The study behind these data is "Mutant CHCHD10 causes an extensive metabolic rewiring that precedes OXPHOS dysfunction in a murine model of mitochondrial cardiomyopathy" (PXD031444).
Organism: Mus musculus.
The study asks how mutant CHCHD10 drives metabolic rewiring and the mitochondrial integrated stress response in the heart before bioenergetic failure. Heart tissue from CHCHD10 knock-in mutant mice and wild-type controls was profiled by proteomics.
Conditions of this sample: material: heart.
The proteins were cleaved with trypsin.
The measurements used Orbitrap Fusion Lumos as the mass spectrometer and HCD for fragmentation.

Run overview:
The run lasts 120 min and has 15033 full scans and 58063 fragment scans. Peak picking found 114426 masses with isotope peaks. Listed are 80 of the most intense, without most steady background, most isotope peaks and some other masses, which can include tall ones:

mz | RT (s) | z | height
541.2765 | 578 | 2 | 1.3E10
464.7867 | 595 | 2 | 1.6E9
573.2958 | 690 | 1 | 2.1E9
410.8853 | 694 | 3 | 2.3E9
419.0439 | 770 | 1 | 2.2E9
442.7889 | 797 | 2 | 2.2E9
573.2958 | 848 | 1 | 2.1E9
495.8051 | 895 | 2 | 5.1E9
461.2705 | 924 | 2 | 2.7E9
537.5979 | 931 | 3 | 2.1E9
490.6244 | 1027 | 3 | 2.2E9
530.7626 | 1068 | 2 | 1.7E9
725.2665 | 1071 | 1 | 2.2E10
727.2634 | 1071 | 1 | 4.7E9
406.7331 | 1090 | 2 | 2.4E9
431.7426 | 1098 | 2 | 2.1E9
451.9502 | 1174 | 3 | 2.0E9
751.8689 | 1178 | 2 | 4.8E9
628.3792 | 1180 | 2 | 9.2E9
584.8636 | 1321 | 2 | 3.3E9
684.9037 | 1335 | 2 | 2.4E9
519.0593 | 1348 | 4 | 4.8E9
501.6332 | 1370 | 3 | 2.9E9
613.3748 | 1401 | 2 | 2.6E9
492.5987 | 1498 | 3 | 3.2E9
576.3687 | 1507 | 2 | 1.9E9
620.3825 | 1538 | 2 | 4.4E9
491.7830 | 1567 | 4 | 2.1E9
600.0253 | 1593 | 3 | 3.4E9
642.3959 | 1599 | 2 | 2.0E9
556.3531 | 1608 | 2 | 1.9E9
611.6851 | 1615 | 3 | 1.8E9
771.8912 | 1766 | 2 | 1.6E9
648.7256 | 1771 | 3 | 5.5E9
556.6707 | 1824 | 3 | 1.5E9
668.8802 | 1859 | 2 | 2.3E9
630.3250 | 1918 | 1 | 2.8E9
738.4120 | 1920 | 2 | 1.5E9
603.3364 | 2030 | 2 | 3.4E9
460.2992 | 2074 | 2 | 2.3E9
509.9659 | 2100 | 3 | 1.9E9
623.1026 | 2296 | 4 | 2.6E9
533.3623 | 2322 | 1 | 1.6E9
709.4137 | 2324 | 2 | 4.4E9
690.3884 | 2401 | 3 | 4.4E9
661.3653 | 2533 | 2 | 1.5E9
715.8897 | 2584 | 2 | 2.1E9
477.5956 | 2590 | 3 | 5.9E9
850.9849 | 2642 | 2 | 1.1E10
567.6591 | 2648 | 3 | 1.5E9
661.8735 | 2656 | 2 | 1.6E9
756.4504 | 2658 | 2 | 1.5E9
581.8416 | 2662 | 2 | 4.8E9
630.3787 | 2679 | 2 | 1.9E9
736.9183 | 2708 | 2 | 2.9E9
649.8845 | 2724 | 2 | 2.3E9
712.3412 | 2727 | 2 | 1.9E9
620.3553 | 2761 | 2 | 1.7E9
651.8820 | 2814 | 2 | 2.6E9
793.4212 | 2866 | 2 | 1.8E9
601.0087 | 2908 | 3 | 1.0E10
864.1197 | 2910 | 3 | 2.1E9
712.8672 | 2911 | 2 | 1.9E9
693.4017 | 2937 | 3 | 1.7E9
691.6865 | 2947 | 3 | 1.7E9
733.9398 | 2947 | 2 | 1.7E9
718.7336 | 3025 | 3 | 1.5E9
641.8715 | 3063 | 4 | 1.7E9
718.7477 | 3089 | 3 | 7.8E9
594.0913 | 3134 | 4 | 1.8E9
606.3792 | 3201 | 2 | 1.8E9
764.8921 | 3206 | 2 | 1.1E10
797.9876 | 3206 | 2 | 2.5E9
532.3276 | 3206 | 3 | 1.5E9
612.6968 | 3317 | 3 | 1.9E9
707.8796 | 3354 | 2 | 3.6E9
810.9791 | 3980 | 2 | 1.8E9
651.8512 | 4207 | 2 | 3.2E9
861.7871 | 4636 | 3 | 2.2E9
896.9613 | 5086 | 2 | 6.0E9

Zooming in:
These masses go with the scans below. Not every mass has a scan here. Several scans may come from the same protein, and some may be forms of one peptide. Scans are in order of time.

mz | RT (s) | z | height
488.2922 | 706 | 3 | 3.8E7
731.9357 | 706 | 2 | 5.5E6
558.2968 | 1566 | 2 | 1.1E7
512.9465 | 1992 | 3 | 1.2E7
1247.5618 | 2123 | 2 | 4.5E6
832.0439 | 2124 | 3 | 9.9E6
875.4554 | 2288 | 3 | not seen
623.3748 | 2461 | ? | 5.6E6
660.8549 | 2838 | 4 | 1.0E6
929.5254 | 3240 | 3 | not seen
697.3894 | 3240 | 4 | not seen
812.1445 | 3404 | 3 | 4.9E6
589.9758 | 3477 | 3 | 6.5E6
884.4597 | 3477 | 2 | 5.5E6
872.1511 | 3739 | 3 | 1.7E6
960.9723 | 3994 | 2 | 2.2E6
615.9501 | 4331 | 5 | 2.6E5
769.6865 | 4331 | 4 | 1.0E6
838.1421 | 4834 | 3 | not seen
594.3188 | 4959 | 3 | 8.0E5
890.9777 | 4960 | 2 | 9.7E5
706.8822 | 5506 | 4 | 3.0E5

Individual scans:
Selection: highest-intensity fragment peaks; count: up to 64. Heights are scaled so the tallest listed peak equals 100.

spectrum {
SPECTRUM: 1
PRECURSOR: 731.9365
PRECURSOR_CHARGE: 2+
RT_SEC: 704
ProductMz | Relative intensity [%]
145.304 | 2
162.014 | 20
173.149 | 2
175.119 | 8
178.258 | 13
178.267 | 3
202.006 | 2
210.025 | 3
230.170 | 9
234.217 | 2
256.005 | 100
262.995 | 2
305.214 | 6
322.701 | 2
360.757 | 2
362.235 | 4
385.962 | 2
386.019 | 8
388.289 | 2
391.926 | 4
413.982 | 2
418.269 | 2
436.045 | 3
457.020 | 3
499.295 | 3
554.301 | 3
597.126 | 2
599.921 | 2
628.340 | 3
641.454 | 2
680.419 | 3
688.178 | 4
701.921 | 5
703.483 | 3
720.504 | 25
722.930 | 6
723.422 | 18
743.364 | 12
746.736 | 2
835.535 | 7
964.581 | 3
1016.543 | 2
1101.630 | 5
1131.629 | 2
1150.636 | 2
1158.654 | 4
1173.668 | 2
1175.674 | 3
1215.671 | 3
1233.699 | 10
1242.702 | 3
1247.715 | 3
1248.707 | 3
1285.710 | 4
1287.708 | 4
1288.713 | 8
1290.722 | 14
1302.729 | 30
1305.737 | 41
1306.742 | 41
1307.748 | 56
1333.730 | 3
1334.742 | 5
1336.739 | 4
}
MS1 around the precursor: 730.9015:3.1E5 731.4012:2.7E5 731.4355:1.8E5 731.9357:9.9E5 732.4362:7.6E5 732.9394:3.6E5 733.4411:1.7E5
Explained peaks: 175.12 = y_1 | 720.50 = y_3 | 835.54 = y_4 | 418.27 = y_4(2+) | 964.58 = y_5 | 1101.63 = y_6 | 362.24 = b_1 | 499.30 = b_2 | 628.34 = b_3 | 743.36 = b_4 | 1175.67 = b_5 | 703.48 = y_3-17 | 722.93 = precursor-18(2+) | 723.42 = precursor-17(2+) | 305.21 = whole tag
First choice: [TMTpro]-GHEDK[TMTpro]IR (99%)
Source protein: EH domain-containing protein 2 (Ehd2, Q8BH64)

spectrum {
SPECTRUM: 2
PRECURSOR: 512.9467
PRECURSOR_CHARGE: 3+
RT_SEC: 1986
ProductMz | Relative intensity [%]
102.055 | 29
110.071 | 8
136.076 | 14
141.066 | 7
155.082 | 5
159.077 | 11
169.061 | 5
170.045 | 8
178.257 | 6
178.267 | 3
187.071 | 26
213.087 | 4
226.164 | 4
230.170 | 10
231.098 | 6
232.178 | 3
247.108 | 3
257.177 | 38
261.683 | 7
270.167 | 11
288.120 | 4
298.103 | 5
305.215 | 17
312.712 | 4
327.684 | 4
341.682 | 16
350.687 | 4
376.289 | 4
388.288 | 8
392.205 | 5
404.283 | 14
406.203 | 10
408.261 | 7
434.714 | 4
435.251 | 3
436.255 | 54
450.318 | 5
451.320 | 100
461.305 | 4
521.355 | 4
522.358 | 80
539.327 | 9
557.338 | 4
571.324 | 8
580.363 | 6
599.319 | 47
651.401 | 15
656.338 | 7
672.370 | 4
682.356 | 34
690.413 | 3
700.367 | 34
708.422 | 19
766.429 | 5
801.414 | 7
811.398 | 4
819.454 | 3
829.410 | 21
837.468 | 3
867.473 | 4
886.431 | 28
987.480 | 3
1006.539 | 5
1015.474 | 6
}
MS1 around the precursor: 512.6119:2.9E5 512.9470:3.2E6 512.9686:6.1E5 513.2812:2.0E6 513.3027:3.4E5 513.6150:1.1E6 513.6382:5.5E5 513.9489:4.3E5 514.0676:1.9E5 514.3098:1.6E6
Explained peaks: 451.32 = y_1 | 226.16 = y_1(2+) | 522.36 = y_2 | 261.68 = y_2(2+) | 651.40 = y_3 | 708.42 = y_4 | 837.47 = y_5 | 436.26 = b_1 | 599.32 = b_2 | 700.37 = b_3 | 829.41 = b_4 | 886.43 = b_5 | 1015.47 = b_6 | 690.41 = y_4-18 | 819.45 = y_5-18 | 682.36 = b_3-18 | 811.40 = b_4-18 | 408.26 = a_1 | 571.32 = a_2 | 672.37 = a_3 | 801.41 = a_4 | 987.48 = a_6 | 159.08 = int. EG-28 | 169.06 = int. EG-18 | 187.07 = int. EG | 213.09 = int. TE-18 | 231.10 = int. TE | 288.12 = int. TEG | 102.06 = immonium E | 136.08 = immonium Y | 305.22 = whole tag
First choice: [TMTpro]-MYTEGEAK[TMTpro] (99%)
Source protein: Acylphosphatase-2 (Acyp2, P56375)

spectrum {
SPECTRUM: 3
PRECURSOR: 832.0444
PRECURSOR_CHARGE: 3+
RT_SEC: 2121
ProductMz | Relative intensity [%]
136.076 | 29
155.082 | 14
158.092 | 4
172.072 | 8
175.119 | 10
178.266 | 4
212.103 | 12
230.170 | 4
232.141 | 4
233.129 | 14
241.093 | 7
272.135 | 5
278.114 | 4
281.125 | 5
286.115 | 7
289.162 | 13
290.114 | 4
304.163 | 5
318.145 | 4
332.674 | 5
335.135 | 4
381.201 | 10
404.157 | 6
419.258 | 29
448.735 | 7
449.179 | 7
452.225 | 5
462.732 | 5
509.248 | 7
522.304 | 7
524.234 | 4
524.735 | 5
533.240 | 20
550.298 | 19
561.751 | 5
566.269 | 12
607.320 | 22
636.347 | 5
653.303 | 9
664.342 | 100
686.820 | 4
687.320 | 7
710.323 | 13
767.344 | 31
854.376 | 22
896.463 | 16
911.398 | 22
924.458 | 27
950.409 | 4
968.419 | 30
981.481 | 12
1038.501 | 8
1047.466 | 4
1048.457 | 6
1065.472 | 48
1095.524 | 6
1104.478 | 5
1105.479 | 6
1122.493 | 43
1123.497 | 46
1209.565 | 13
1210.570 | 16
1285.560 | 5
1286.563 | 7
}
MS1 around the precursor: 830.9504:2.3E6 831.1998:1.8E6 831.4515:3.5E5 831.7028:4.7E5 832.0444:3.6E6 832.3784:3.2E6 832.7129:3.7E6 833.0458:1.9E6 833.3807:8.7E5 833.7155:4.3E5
Explained peaks: 175.12 = y_1 | 232.14 = y_2 | 289.16 = y_3 | 452.23 = y_4 | 509.25 = y_5 | 566.27 = y_6 | 653.30 = y_7 | 710.32 = y_8 | 767.34 = y_9 | 854.38 = y_10 | 911.40 = y_11 | 968.42 = y_12 | 1065.47 = y_13 | 533.24 = y_13(2+) | 1122.49 = y_14 | 561.75 = y_14(2+) | 1285.56 = y_15 | 419.26 = b_1 | 550.30 = b_2 | 607.32 = b_3 | 664.34 = b_4 | 924.46 = b_6 | 981.48 = b_7 | 1038.50 = b_8 | 1095.52 = b_9 | 1209.57 = b_10 | 158.09 = y_1-17 | 272.14 = y_3-17 | 318.15 = y_7-18(2+) | 950.41 = y_12-18 | 1047.47 = y_13-18 | 524.23 = y_13-18(2+) | 1104.48 = y_14-18 | 522.30 = a_2 | 636.35 = a_4 | 896.46 = a_6 | 155.08 = int. GP | 172.07 = int. GN | 212.10 = int. GGP | 278.11 = int. NY | 286.12 = int. GGGN | 335.14 = int. GNY | 136.08 = immonium Y | 524.74 = y_13-18(2+) iso1 | 1105.48 = y_14-18 iso1 | 1123.50 = y_14 iso1 | 1210.57 = b_10 iso1 | 1286.56 = y_15 iso1
First choice: [TMTpro]-NMGGPYGGGNYGPGGSGGSGGYGGR (99%)
Source protein: Heterogeneous nuclear ribonucleoproteins A2/B1 (Hnrnpa2b1, O88569)

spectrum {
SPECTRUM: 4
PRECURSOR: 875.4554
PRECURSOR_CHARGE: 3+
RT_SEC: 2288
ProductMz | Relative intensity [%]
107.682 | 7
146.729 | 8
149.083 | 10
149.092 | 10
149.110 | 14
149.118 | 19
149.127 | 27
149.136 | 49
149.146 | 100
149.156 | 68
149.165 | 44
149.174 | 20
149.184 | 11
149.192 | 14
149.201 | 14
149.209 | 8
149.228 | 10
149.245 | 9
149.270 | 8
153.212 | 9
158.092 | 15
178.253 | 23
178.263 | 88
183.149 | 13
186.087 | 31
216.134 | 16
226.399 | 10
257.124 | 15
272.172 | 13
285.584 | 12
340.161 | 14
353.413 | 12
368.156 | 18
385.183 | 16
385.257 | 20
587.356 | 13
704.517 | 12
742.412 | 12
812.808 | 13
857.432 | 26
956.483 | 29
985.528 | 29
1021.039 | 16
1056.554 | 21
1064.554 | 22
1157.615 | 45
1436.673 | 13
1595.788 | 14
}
Explained peaks: -
First choice: unidentified

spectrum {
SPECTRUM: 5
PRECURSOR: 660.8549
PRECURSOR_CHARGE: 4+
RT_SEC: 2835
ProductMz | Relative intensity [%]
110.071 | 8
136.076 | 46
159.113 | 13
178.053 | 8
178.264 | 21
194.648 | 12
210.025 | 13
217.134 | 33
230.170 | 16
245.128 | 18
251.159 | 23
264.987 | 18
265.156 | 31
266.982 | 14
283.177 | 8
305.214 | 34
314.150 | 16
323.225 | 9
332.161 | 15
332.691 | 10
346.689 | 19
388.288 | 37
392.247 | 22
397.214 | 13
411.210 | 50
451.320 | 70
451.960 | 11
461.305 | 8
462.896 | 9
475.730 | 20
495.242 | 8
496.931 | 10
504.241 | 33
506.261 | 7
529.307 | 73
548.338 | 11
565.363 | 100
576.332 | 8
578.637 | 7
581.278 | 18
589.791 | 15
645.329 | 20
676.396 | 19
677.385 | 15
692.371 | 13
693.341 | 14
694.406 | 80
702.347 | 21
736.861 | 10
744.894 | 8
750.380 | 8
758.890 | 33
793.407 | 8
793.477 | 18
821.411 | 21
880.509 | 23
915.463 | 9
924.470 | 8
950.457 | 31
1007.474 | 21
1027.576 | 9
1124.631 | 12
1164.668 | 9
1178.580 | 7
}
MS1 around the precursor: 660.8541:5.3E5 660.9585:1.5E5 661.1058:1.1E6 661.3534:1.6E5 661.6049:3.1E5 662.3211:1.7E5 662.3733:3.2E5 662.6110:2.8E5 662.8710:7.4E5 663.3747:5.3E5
Explained peaks: 451.32 = y_1 | 565.36 = y_2 | 694.41 = y_3 | 793.48 = y_4 | 880.51 = y_5 | 1027.58 = y_6 | 1124.63 = y_7 | 645.33 = b_9(2+) | 702.35 = b_10(2+) | 758.89 = b_11(2+) | 506.26 = b_11(3+) | 924.47 = b_14(2+) | 548.34 = y_2-17 | 676.40 = y_3-18 | 677.39 = y_3-17 | 693.34 = b_10-18(2+) | 750.38 = b_11-17(2+) | 915.46 = b_14-18(2+) | 314.15 = int. PFS-18 | 332.16 = int. PFS | 110.07 = immonium H | 136.08 = immonium Y | 305.21 = whole tag
First choice: SHYEEGPGK[TMTpro]NLPFSVENK[TMTpro] (99%)
Source protein: Cytochrome c oxidase subunit 7C, mitochondrial (Cox7c, P17665)

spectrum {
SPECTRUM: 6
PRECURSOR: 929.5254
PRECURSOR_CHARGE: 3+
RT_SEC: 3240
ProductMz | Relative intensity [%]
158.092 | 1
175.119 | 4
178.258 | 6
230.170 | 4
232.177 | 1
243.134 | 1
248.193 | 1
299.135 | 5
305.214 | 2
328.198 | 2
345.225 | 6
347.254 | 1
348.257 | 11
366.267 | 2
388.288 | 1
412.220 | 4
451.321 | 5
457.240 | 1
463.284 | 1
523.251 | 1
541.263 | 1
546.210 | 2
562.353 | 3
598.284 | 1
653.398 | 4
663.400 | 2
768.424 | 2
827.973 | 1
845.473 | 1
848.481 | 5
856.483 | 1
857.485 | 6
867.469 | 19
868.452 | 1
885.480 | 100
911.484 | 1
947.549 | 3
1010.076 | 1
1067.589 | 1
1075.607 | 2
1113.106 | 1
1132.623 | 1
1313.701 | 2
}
Explained peaks: 451.32 = y_1 | 653.40 = y_3 | 768.42 = y_4 | 827.97 = y_9(2+) | 856.48 = y_10(2+) | 1113.11 = y_15(2+) | 463.28 = b_2 | 562.35 = b_3 | 663.40 = b_4 | 848.48 = b_6 | 947.55 = b_7 | 1075.61 = b_8 | 1132.62 = b_9 | 1010.08 = b_14(2+) | 1067.59 = b_15(2+) | 305.21 = whole tag
First choice: [TMTpro]-GTVTGQVQGPEEK[TMTpro]VDAMK[TMTpro] (90%)
Source protein: Acylphosphatase-2 (Acyp2, P56375)

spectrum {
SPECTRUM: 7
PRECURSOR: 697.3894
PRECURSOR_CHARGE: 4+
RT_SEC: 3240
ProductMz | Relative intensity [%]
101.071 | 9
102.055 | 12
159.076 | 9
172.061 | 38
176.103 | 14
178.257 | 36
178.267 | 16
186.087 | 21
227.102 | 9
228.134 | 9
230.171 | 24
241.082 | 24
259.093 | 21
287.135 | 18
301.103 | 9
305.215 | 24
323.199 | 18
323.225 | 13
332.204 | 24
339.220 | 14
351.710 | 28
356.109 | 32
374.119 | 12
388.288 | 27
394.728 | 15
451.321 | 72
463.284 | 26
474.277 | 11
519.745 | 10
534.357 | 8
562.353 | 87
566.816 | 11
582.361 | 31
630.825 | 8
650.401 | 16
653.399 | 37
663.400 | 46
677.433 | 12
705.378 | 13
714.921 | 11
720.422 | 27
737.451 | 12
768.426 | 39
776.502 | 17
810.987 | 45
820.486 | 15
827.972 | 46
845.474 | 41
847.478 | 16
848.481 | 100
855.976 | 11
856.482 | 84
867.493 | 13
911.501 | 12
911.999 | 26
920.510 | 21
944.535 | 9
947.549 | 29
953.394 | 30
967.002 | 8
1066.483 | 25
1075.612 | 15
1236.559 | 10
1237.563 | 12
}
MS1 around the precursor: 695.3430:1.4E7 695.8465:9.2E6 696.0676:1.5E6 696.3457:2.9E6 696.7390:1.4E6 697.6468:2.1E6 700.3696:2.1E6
Same neutral mass as scan 6, at another charge and at about the same time. The peaks in common include that scan's b_6, b_7, b_8, y_1, y_3, y_4, y_9(2+) and y_10(2+).
Explained peaks: 451.32 = y_1 | 582.36 = y_2 | 653.40 = y_3 | 768.43 = y_4 | 867.49 = y_5 | 650.40 = y_6(2+) | 714.92 = y_7(2+) | 827.97 = y_9(2+) | 856.48 = y_10(2+) | 920.51 = y_11(2+) | 463.28 = b_2 | 562.35 = b_3 | 663.40 = b_4 | 720.42 = b_5 | 848.48 = b_6 | 947.55 = b_7 | 1075.61 = b_8 | 847.48 = y_10-18(2+) | 911.50 = y_11-18(2+) | 912.00 = y_11-17(2+) | 534.36 = a_3 | 820.49 = a_6 | 159.08 = int. TG | 186.09 = int. GQ | 227.10 = int. PE | 228.13 = int. QV | 241.08 = int. EE-18 | 259.09 = int. EE | 287.14 = int. TGQ | 101.07 = immonium Q | 102.06 = immonium E | 305.22 = whole tag
First choice: [TMTpro]-GTVTGQVQGPEEK[TMTpro]VDAMK[TMTpro] (90%)
Source protein: Acylphosphatase-2 (Acyp2, P56375)

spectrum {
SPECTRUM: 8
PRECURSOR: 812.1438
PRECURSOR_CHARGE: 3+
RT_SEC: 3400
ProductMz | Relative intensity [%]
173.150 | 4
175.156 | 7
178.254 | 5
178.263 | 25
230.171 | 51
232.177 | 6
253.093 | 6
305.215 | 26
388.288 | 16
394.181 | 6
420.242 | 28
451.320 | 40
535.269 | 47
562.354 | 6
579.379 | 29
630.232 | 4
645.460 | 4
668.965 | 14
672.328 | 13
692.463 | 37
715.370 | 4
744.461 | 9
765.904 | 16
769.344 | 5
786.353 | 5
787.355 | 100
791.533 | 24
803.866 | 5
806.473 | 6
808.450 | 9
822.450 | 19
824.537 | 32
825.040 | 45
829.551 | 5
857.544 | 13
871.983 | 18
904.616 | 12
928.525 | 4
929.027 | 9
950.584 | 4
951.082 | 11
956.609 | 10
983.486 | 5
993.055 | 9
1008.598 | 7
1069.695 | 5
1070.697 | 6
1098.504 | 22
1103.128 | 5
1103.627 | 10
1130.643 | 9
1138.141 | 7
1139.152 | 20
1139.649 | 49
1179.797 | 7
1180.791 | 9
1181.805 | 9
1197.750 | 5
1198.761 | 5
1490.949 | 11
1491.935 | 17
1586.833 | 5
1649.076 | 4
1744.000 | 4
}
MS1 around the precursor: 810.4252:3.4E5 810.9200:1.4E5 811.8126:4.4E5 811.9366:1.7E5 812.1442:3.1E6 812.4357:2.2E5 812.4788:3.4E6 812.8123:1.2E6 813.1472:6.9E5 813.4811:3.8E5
Explained peaks: 451.32 = y_1 | 579.38 = y_2 | 692.46 = y_3 | 791.53 = y_4 | 904.62 = y_5 | 668.97 = y_6(2+) | 824.54 = y_9(2+) | 950.58 = y_11(2+) | 420.24 = b_1 | 535.27 = b_2 | 672.33 = b_3 | 787.36 = b_4 | 394.18 = b_4(2+) | 983.49 = b_6 | 1098.50 = b_7 | 765.90 = b_8(2+) | 822.45 = b_9(2+) | 871.98 = b_10(2+) | 928.53 = b_11(2+) | 562.35 = y_2-17 | 769.34 = b_4-18 | 806.47 = precursor-17(3+) | 253.09 = int. DH | 645.46 = int. K[TMTpro]IV | 744.46 = int. PVDK[TMTpro] | 857.54 = int. PVDK[TMTpro]I | 956.61 = int. PVDK[TMTpro]IV | 305.22 = whole tag | 825.04 = y_9(2+) iso1 | 929.03 = b_11(2+) iso1
First choice: [TMTpro]-DDHDPVDK[TMTpro]IVLQK[TMTpro] (99%)
Source protein: Heterogeneous nuclear ribonucleoproteins A2/B1 (Hnrnpa2b1, O88569)

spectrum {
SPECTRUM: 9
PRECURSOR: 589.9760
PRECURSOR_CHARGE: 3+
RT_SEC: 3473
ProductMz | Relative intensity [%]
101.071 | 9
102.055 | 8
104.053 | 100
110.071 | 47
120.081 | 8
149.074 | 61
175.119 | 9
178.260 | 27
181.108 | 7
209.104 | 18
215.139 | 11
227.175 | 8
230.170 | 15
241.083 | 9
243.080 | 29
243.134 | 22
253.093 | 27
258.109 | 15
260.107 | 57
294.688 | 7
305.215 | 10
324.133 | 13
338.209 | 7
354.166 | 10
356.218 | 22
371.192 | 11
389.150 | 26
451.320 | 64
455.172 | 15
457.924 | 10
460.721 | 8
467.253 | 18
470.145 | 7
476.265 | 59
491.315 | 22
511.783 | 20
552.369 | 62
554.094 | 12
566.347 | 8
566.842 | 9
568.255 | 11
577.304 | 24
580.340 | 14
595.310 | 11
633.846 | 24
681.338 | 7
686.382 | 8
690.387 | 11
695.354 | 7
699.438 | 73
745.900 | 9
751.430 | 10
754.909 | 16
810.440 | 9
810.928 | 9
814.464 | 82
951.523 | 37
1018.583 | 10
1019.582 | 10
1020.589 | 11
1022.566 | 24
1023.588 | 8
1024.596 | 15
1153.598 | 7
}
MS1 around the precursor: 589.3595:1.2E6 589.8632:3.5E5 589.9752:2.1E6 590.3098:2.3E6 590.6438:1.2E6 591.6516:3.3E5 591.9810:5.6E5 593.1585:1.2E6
Explained peaks: 451.32 = y_1 | 552.37 = y_2 | 699.44 = y_3 | 814.46 = y_4 | 951.52 = y_5 | 476.27 = y_5(2+) | 1022.57 = y_6 | 511.78 = y_6(2+) | 1153.60 = y_7 | 577.30 = y_7(2+) | 633.85 = y_8(2+) | 690.39 = y_9(2+) | 754.91 = y_10(2+) | 260.11 = b_2 | 389.15 = b_3 | 745.90 = y_10-18(2+) | 243.08 = b_2-17 | 181.11 = int. AH-28 | 209.10 = int. AH | 215.14 = int. EL-28 | 227.18 = int. LL | 243.13 = int. EL | 253.09 = int. HD | 258.11 = int. QE | 324.13 = int. AHD | 338.21 = int. ELL-18 | 356.22 = int. ELL | 371.19 = int. QEL | 455.17 = int. MAHD | 101.07 = immonium Q | 102.06 = immonium E | 104.05 = immonium M | 110.07 = immonium H | 120.08 = immonium F | 305.22 = whole tag
First choice: MQELLMAHDFTK[TMTpro] (99%)
Source protein: EH domain-containing protein 2 (Ehd2, Q8BH64)

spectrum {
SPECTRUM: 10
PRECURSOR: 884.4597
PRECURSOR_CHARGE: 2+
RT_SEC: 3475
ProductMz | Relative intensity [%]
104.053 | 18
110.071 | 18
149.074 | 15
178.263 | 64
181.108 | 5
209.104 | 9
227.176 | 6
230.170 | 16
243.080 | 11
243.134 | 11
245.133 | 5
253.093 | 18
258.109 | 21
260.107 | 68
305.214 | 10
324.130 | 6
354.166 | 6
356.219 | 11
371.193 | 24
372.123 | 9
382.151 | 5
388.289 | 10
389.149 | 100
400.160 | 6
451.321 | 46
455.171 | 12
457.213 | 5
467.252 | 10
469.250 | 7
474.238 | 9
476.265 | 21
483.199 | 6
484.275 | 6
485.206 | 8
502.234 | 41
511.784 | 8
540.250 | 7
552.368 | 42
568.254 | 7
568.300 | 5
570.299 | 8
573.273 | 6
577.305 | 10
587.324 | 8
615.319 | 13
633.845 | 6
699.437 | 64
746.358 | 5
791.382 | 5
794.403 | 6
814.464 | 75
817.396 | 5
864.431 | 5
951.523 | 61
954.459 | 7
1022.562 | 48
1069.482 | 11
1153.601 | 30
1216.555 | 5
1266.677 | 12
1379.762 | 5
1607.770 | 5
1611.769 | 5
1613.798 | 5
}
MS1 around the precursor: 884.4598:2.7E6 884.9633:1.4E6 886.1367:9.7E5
The same neutral mass as scan 9, in a different charge state and at about the same time. Recurring here: scan 9's y_3, y_4, y_5, y_6, y_6(2+), y_7, y_7(2+) and y_8(2+).
Explained peaks: 451.32 = y_1 | 552.37 = y_2 | 699.44 = y_3 | 814.46 = y_4 | 951.52 = y_5 | 1022.56 = y_6 | 511.78 = y_6(2+) | 1153.60 = y_7 | 577.31 = y_7(2+) | 1266.68 = y_8 | 633.85 = y_8(2+) | 1379.76 = y_9 | 260.11 = b_2 | 389.15 = b_3 | 502.23 = b_4 | 615.32 = b_5 | 746.36 = b_6 | 817.40 = b_7 | 954.46 = b_8 | 1069.48 = b_9 | 1216.56 = b_10 | 568.30 = y_7-18(2+) | 243.08 = b_2-17 | 372.12 = b_3-17 | 485.21 = b_4-17 | 474.24 = a_4 | 587.32 = a_5 | 181.11 = int. AH-28 | 209.10 = int. AH | 227.18 = int. LL | 243.13 = int. EL | 245.13 = int. LM | 253.09 = int. HD | 258.11 = int. QE | 324.13 = int. AHD | 356.22 = int. ELL | 371.19 = int. QEL | 400.16 = int. HDF | 455.17 = int. MAHD | 484.28 = int. QELL | 104.05 = immonium M | 110.07 = immonium H | 305.21 = whole tag
First choice: MQELLMAHDFTK[TMTpro] (99%)
Source protein: EH domain-containing protein 2 (Ehd2, Q8BH64)

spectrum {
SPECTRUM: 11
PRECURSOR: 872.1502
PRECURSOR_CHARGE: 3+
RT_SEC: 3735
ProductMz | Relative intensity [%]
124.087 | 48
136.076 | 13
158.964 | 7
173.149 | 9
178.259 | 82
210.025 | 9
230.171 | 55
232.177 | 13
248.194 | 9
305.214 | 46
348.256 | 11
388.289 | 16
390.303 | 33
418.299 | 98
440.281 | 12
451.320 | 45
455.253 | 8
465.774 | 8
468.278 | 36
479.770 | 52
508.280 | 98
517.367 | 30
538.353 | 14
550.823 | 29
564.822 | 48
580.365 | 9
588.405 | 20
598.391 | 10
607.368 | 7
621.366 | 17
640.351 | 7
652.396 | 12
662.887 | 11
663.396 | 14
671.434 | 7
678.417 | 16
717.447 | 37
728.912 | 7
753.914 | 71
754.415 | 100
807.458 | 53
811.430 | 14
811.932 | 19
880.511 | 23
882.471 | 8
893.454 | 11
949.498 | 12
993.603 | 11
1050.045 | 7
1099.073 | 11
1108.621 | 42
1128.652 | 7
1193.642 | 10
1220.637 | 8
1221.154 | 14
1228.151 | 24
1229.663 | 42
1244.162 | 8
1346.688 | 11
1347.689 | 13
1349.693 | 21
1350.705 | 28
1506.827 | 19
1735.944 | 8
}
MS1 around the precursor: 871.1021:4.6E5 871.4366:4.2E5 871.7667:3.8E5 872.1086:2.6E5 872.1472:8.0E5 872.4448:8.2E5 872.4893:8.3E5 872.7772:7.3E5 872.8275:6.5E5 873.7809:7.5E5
Explained peaks: 451.32 = y_1 | 538.35 = y_2 | 652.40 = y_3 | 640.35 = y_8(2+) | 1506.83 = y_11 | 753.91 = y_11(2+) | 811.43 = y_12(2+) | 949.50 = y_14(2+) | 1099.07 = y_17(2+) | 418.30 = b_1 | 517.37 = b_2 | 588.41 = b_3 | 717.45 = b_4 | 880.51 = b_5 | 993.60 = b_6 | 1108.62 = b_7 | 390.30 = a_1 | 136.08 = immonium Y | 305.21 = whole tag | 754.42 = y_11(2+) iso1 | 811.93 = y_12(2+) iso1
First choice: [TMTpro]-IVAEYLN[Deamidated]GAVREENVNSK[TMTpro] (99%)
Source protein: Large ribosomal subunit protein mL43 (Mrpl43, Q99N89)

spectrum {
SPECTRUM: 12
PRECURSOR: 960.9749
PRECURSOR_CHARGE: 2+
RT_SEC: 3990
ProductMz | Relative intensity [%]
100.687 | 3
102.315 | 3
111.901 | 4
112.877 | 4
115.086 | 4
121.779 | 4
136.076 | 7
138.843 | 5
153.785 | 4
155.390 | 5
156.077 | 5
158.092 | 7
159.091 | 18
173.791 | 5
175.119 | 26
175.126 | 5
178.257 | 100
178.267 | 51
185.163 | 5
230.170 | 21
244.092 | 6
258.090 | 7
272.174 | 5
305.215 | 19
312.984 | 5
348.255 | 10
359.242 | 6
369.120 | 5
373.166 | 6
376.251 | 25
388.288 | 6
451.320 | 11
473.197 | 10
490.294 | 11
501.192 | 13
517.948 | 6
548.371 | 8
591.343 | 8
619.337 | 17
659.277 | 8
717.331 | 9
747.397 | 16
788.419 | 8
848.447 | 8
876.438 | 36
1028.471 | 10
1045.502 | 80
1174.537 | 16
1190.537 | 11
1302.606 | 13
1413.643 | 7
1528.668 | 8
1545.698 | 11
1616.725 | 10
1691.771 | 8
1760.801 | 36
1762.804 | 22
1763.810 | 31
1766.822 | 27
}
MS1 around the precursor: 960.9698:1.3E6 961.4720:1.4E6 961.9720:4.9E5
Explained peaks: 175.12 = y_1 | 359.24 = y_3 | 788.42 = y_6 | 1045.50 = y_8 | 1174.54 = y_9 | 1302.61 = y_10 | 1545.70 = y_12 | 376.25 = b_1 | 490.29 = b_2 | 619.34 = b_3 | 747.40 = b_4 | 876.44 = b_5 | 1190.54 = b_8 | 158.09 = y_1-17 | 1028.47 = y_8-17 | 1413.64 = y_11-18 | 1528.67 = y_12-17 | 348.26 = a_1 | 591.34 = a_3 | 848.45 = a_5 | 244.09 = int. NE | 258.09 = int. PC[Carbamidomethyl] | 373.17 = int. WW | 501.19 = int. NEQE | 159.09 = immonium W | 305.22 = whole tag
First choice: [TMTpro]-ANEQEPC[Carbamidomethyl]GWWLAR (99%)
Source protein: FMR1 autosomal homolog 2 (Fxr2, A0A991EKZ2)

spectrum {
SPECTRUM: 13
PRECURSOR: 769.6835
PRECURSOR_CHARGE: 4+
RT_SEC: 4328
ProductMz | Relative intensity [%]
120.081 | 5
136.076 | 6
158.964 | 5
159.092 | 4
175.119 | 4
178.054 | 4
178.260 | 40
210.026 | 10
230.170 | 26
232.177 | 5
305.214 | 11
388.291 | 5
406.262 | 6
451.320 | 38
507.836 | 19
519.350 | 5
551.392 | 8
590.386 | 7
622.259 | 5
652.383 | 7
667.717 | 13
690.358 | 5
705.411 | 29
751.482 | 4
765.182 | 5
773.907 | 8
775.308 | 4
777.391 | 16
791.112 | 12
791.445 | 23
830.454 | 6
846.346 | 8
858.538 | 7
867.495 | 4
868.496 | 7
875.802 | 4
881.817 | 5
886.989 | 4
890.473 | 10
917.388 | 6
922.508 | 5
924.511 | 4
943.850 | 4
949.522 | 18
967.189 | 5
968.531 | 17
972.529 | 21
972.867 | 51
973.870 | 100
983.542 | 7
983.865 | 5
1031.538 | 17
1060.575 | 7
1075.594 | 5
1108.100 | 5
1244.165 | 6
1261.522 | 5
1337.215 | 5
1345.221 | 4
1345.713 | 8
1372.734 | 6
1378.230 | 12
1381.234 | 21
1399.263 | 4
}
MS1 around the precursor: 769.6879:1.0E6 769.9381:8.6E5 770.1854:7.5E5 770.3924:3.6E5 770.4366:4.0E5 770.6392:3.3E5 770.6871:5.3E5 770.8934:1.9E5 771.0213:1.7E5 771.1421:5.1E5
Explained peaks: 451.32 = y_1 | 507.84 = y_3(2+) | 652.38 = y_6(2+) | 667.72 = y_12(3+) | 791.11 = y_15(3+) | 406.26 = b_1 | 519.35 = b_2 | 590.39 = b_3 | 705.41 = b_4 | 1075.59 = b_7 | 773.91 = b_11(2+) | 830.45 = b_12(2+) | 886.99 = b_13(2+) | 1031.54 = b_16(2+) | 875.80 = b_18(3+) | 765.18 = precursor-18(4+) | 305.21 = whole tag | 791.45 = y_15(3+) iso1
First choice: [TMTpro]-TLADQLEGREELLSSDMK[TMTpro]K[TMTpro] (99%)
Source protein: Ribosomal oxygenase 2 (Riox2, Q8CD15)

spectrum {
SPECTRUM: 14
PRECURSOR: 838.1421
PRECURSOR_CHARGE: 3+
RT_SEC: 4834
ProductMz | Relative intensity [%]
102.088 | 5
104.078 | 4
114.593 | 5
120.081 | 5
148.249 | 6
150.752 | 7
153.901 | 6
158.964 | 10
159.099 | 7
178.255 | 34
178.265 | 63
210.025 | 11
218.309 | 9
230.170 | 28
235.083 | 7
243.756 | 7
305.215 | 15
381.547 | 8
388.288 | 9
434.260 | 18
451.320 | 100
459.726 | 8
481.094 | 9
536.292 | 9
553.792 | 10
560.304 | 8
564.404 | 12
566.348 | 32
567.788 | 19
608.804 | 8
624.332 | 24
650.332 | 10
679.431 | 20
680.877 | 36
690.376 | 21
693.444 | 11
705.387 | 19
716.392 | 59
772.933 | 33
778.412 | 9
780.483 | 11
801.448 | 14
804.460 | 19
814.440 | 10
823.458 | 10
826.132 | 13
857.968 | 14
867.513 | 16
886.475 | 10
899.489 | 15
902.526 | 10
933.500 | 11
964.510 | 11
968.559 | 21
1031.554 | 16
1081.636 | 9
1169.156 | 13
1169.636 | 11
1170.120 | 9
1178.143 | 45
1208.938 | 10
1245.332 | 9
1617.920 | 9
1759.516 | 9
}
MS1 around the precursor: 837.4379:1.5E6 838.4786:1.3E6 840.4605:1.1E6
Explained peaks: 451.32 = y_1 | 566.35 = y_2 | 679.43 = y_3 | 780.48 = y_4 | 867.51 = y_5 | 968.56 = y_6 | 1081.64 = y_7 | 434.26 = b_1 | 650.33 = b_3 | 567.79 = b_7(2+) | 624.33 = b_8(2+) | 680.88 = b_9(2+) | 716.39 = b_10(2+) | 772.93 = b_11(2+) | 823.46 = b_12(2+) | 1031.55 = b_16(2+) | 459.73 = b_5-17(2+) | 857.97 = b_13-18(2+) | 305.22 = whole tag
First choice: [TMTpro]-ESEREQAILALTSTLDK[TMTpro] (99%)
Source protein: Protein OS-9 (Os9, Q8K2C7)

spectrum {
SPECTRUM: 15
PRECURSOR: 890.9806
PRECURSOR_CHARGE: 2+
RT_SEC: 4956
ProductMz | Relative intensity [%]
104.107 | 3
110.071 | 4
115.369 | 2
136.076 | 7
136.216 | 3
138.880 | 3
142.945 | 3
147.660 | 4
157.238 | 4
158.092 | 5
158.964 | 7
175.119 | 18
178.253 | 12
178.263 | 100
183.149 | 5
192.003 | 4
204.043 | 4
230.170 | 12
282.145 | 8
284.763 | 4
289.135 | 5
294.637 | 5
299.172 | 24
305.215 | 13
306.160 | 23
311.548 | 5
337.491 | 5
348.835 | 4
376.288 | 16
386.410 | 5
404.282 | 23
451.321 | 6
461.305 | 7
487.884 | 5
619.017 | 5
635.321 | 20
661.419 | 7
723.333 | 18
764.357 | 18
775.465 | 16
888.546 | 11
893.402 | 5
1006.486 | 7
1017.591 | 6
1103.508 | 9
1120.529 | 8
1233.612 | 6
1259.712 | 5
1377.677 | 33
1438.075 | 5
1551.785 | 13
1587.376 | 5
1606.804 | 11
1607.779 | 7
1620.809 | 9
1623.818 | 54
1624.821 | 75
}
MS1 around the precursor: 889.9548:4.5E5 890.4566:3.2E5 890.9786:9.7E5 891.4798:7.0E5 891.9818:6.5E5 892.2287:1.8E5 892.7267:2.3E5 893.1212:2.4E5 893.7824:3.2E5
Explained peaks: 175.12 = y_1 | 306.16 = y_2 | 635.32 = y_5 | 764.36 = y_6 | 893.40 = y_7 | 1006.49 = y_8 | 1120.53 = y_9 | 1233.61 = y_10 | 1377.68 = y_12 | 404.28 = b_1 | 461.31 = b_2 | 661.42 = b_4 | 775.47 = b_5 | 888.55 = b_6 | 1017.59 = b_7 | 1259.71 = b_9 | 158.09 = y_1-17 | 289.14 = y_2-17 | 1103.51 = y_9-17 | 376.29 = a_1 | 305.22 = whole tag
First choice: [TMTpro]-VGSLNLEELSEMR (99%)
Source protein: Protein OS-9 (Os9, Q8K2C7)

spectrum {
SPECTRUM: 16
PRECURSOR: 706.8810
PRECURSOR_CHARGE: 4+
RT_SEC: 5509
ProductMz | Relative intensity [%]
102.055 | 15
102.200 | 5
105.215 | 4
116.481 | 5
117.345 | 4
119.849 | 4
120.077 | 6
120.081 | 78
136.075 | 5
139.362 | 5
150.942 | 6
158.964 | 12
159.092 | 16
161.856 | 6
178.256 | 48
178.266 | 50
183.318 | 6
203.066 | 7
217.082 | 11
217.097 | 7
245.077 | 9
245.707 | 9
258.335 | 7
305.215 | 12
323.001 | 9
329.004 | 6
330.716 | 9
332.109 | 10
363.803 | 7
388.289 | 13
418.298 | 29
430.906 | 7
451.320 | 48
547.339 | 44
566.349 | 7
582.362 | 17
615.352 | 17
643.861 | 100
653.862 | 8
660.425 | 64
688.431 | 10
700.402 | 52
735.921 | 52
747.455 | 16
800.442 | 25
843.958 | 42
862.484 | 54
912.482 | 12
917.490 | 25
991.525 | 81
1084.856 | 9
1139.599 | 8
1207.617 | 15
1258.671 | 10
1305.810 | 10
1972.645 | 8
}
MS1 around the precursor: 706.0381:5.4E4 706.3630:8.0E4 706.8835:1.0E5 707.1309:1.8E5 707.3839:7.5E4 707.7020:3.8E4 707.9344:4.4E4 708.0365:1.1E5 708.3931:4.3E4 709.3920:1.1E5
Explained peaks: 451.32 = y_1 | 566.35 = y_2 | 615.35 = y_8(2+) | 643.86 = y_9(2+) | 700.40 = y_10(2+) | 735.92 = y_11(2+) | 800.44 = y_12(2+) | 843.96 = y_13(2+) | 917.49 = y_14(2+) | 418.30 = b_1 | 547.34 = b_2 | 660.43 = b_3 | 747.46 = b_4 | 862.48 = b_5 | 991.53 = b_6 | 1207.62 = b_8-18 | 203.07 = int. SD | 217.08 = int. SE | 245.08 = int. DE | 332.11 = int. SDE | 102.06 = immonium E | 120.08 = immonium F | 305.22 = whole tag
First choice: [TMTpro]-LEISDEFSEAIGALRGHEDK[TMTpro] (99%)
Source protein: EH domain-containing protein 2 (Ehd2, Q8BH64)

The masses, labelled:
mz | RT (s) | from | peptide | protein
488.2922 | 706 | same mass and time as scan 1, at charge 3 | [TMTpro]-GHEDK[TMTpro]IR | Ehd2
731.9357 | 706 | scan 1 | [TMTpro]-GHEDK[TMTpro]IR | Ehd2
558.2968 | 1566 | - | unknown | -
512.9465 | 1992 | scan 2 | [TMTpro]-MYTEGEAK[TMTpro] | Acyp2
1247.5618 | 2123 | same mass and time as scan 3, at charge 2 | [TMTpro]-NMGGPYGGGNYGPGGSGGSGGYGGR | Hnrnpa2b1
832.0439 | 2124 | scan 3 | [TMTpro]-NMGGPYGGGNYGPGGSGGSGGYGGR | Hnrnpa2b1
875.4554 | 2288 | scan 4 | unknown | -
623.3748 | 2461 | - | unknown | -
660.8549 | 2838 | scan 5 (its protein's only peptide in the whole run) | SHYEEGPGK[TMTpro]NLPFSVENK[TMTpro] | Cox7c (rests on one peptide)
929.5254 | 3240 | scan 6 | [TMTpro]-GTVTGQVQGPEEK[TMTpro]VDAMK[TMTpro] | Acyp2
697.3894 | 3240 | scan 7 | [TMTpro]-GTVTGQVQGPEEK[TMTpro]VDAMK[TMTpro] | Acyp2
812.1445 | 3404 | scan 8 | [TMTpro]-DDHDPVDK[TMTpro]IVLQK[TMTpro] | Hnrnpa2b1
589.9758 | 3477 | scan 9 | MQELLMAHDFTK[TMTpro] | Ehd2
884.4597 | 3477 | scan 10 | MQELLMAHDFTK[TMTpro] | Ehd2
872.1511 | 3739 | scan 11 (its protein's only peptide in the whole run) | [TMTpro]-IVAEYLN[Deamidated]GAVREENVNSK[TMTpro] | Mrpl43 (rests on one peptide)
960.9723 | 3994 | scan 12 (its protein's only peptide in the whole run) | [TMTpro]-ANEQEPC[Carbamidomethyl]GWWLAR | Fxr2 (rests on one peptide)
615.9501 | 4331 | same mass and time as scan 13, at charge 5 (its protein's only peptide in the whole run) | [TMTpro]-TLADQLEGREELLSSDMK[TMTpro]K[TMTpro] | Riox2 (rests on one peptide)
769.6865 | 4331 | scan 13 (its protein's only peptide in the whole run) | [TMTpro]-TLADQLEGREELLSSDMK[TMTpro]K[TMTpro] | Riox2 (rests on one peptide)
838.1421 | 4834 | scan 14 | [TMTpro]-ESEREQAILALTSTLDK[TMTpro] | Os9
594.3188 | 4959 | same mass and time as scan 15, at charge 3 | [TMTpro]-VGSLNLEELSEMR | Os9
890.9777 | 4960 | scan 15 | [TMTpro]-VGSLNLEELSEMR | Os9
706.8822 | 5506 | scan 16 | [TMTpro]-LEISDEFSEAIGALRGHEDK[TMTpro] | Ehd2

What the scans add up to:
- Scans 1, 9, 10 and 16: 3 peptides of EH domain-containing protein 2 (Ehd2, Q8BH64). These scans cover residues 194-215 and 359-370 of its 543 residues.
- Scans 2, 6 and 7: 2 peptides of Acylphosphatase-2 (Acyp2, P56375). These scans cover residues 32-39 and 53-70 of its 106 residues.
- Scans 3 and 8: 2 peptides of Heterogeneous nuclear ribonucleoproteins A2/B1 (Hnrnpa2b1, O88569). These scans cover residues 161-173 and 326-350 of its 353 residues.
- Scans 14 and 15: 2 peptides of Protein OS-9 (Os9, Q8K2C7). These scans cover residues 28-40 and 488-504 of its 672 residues.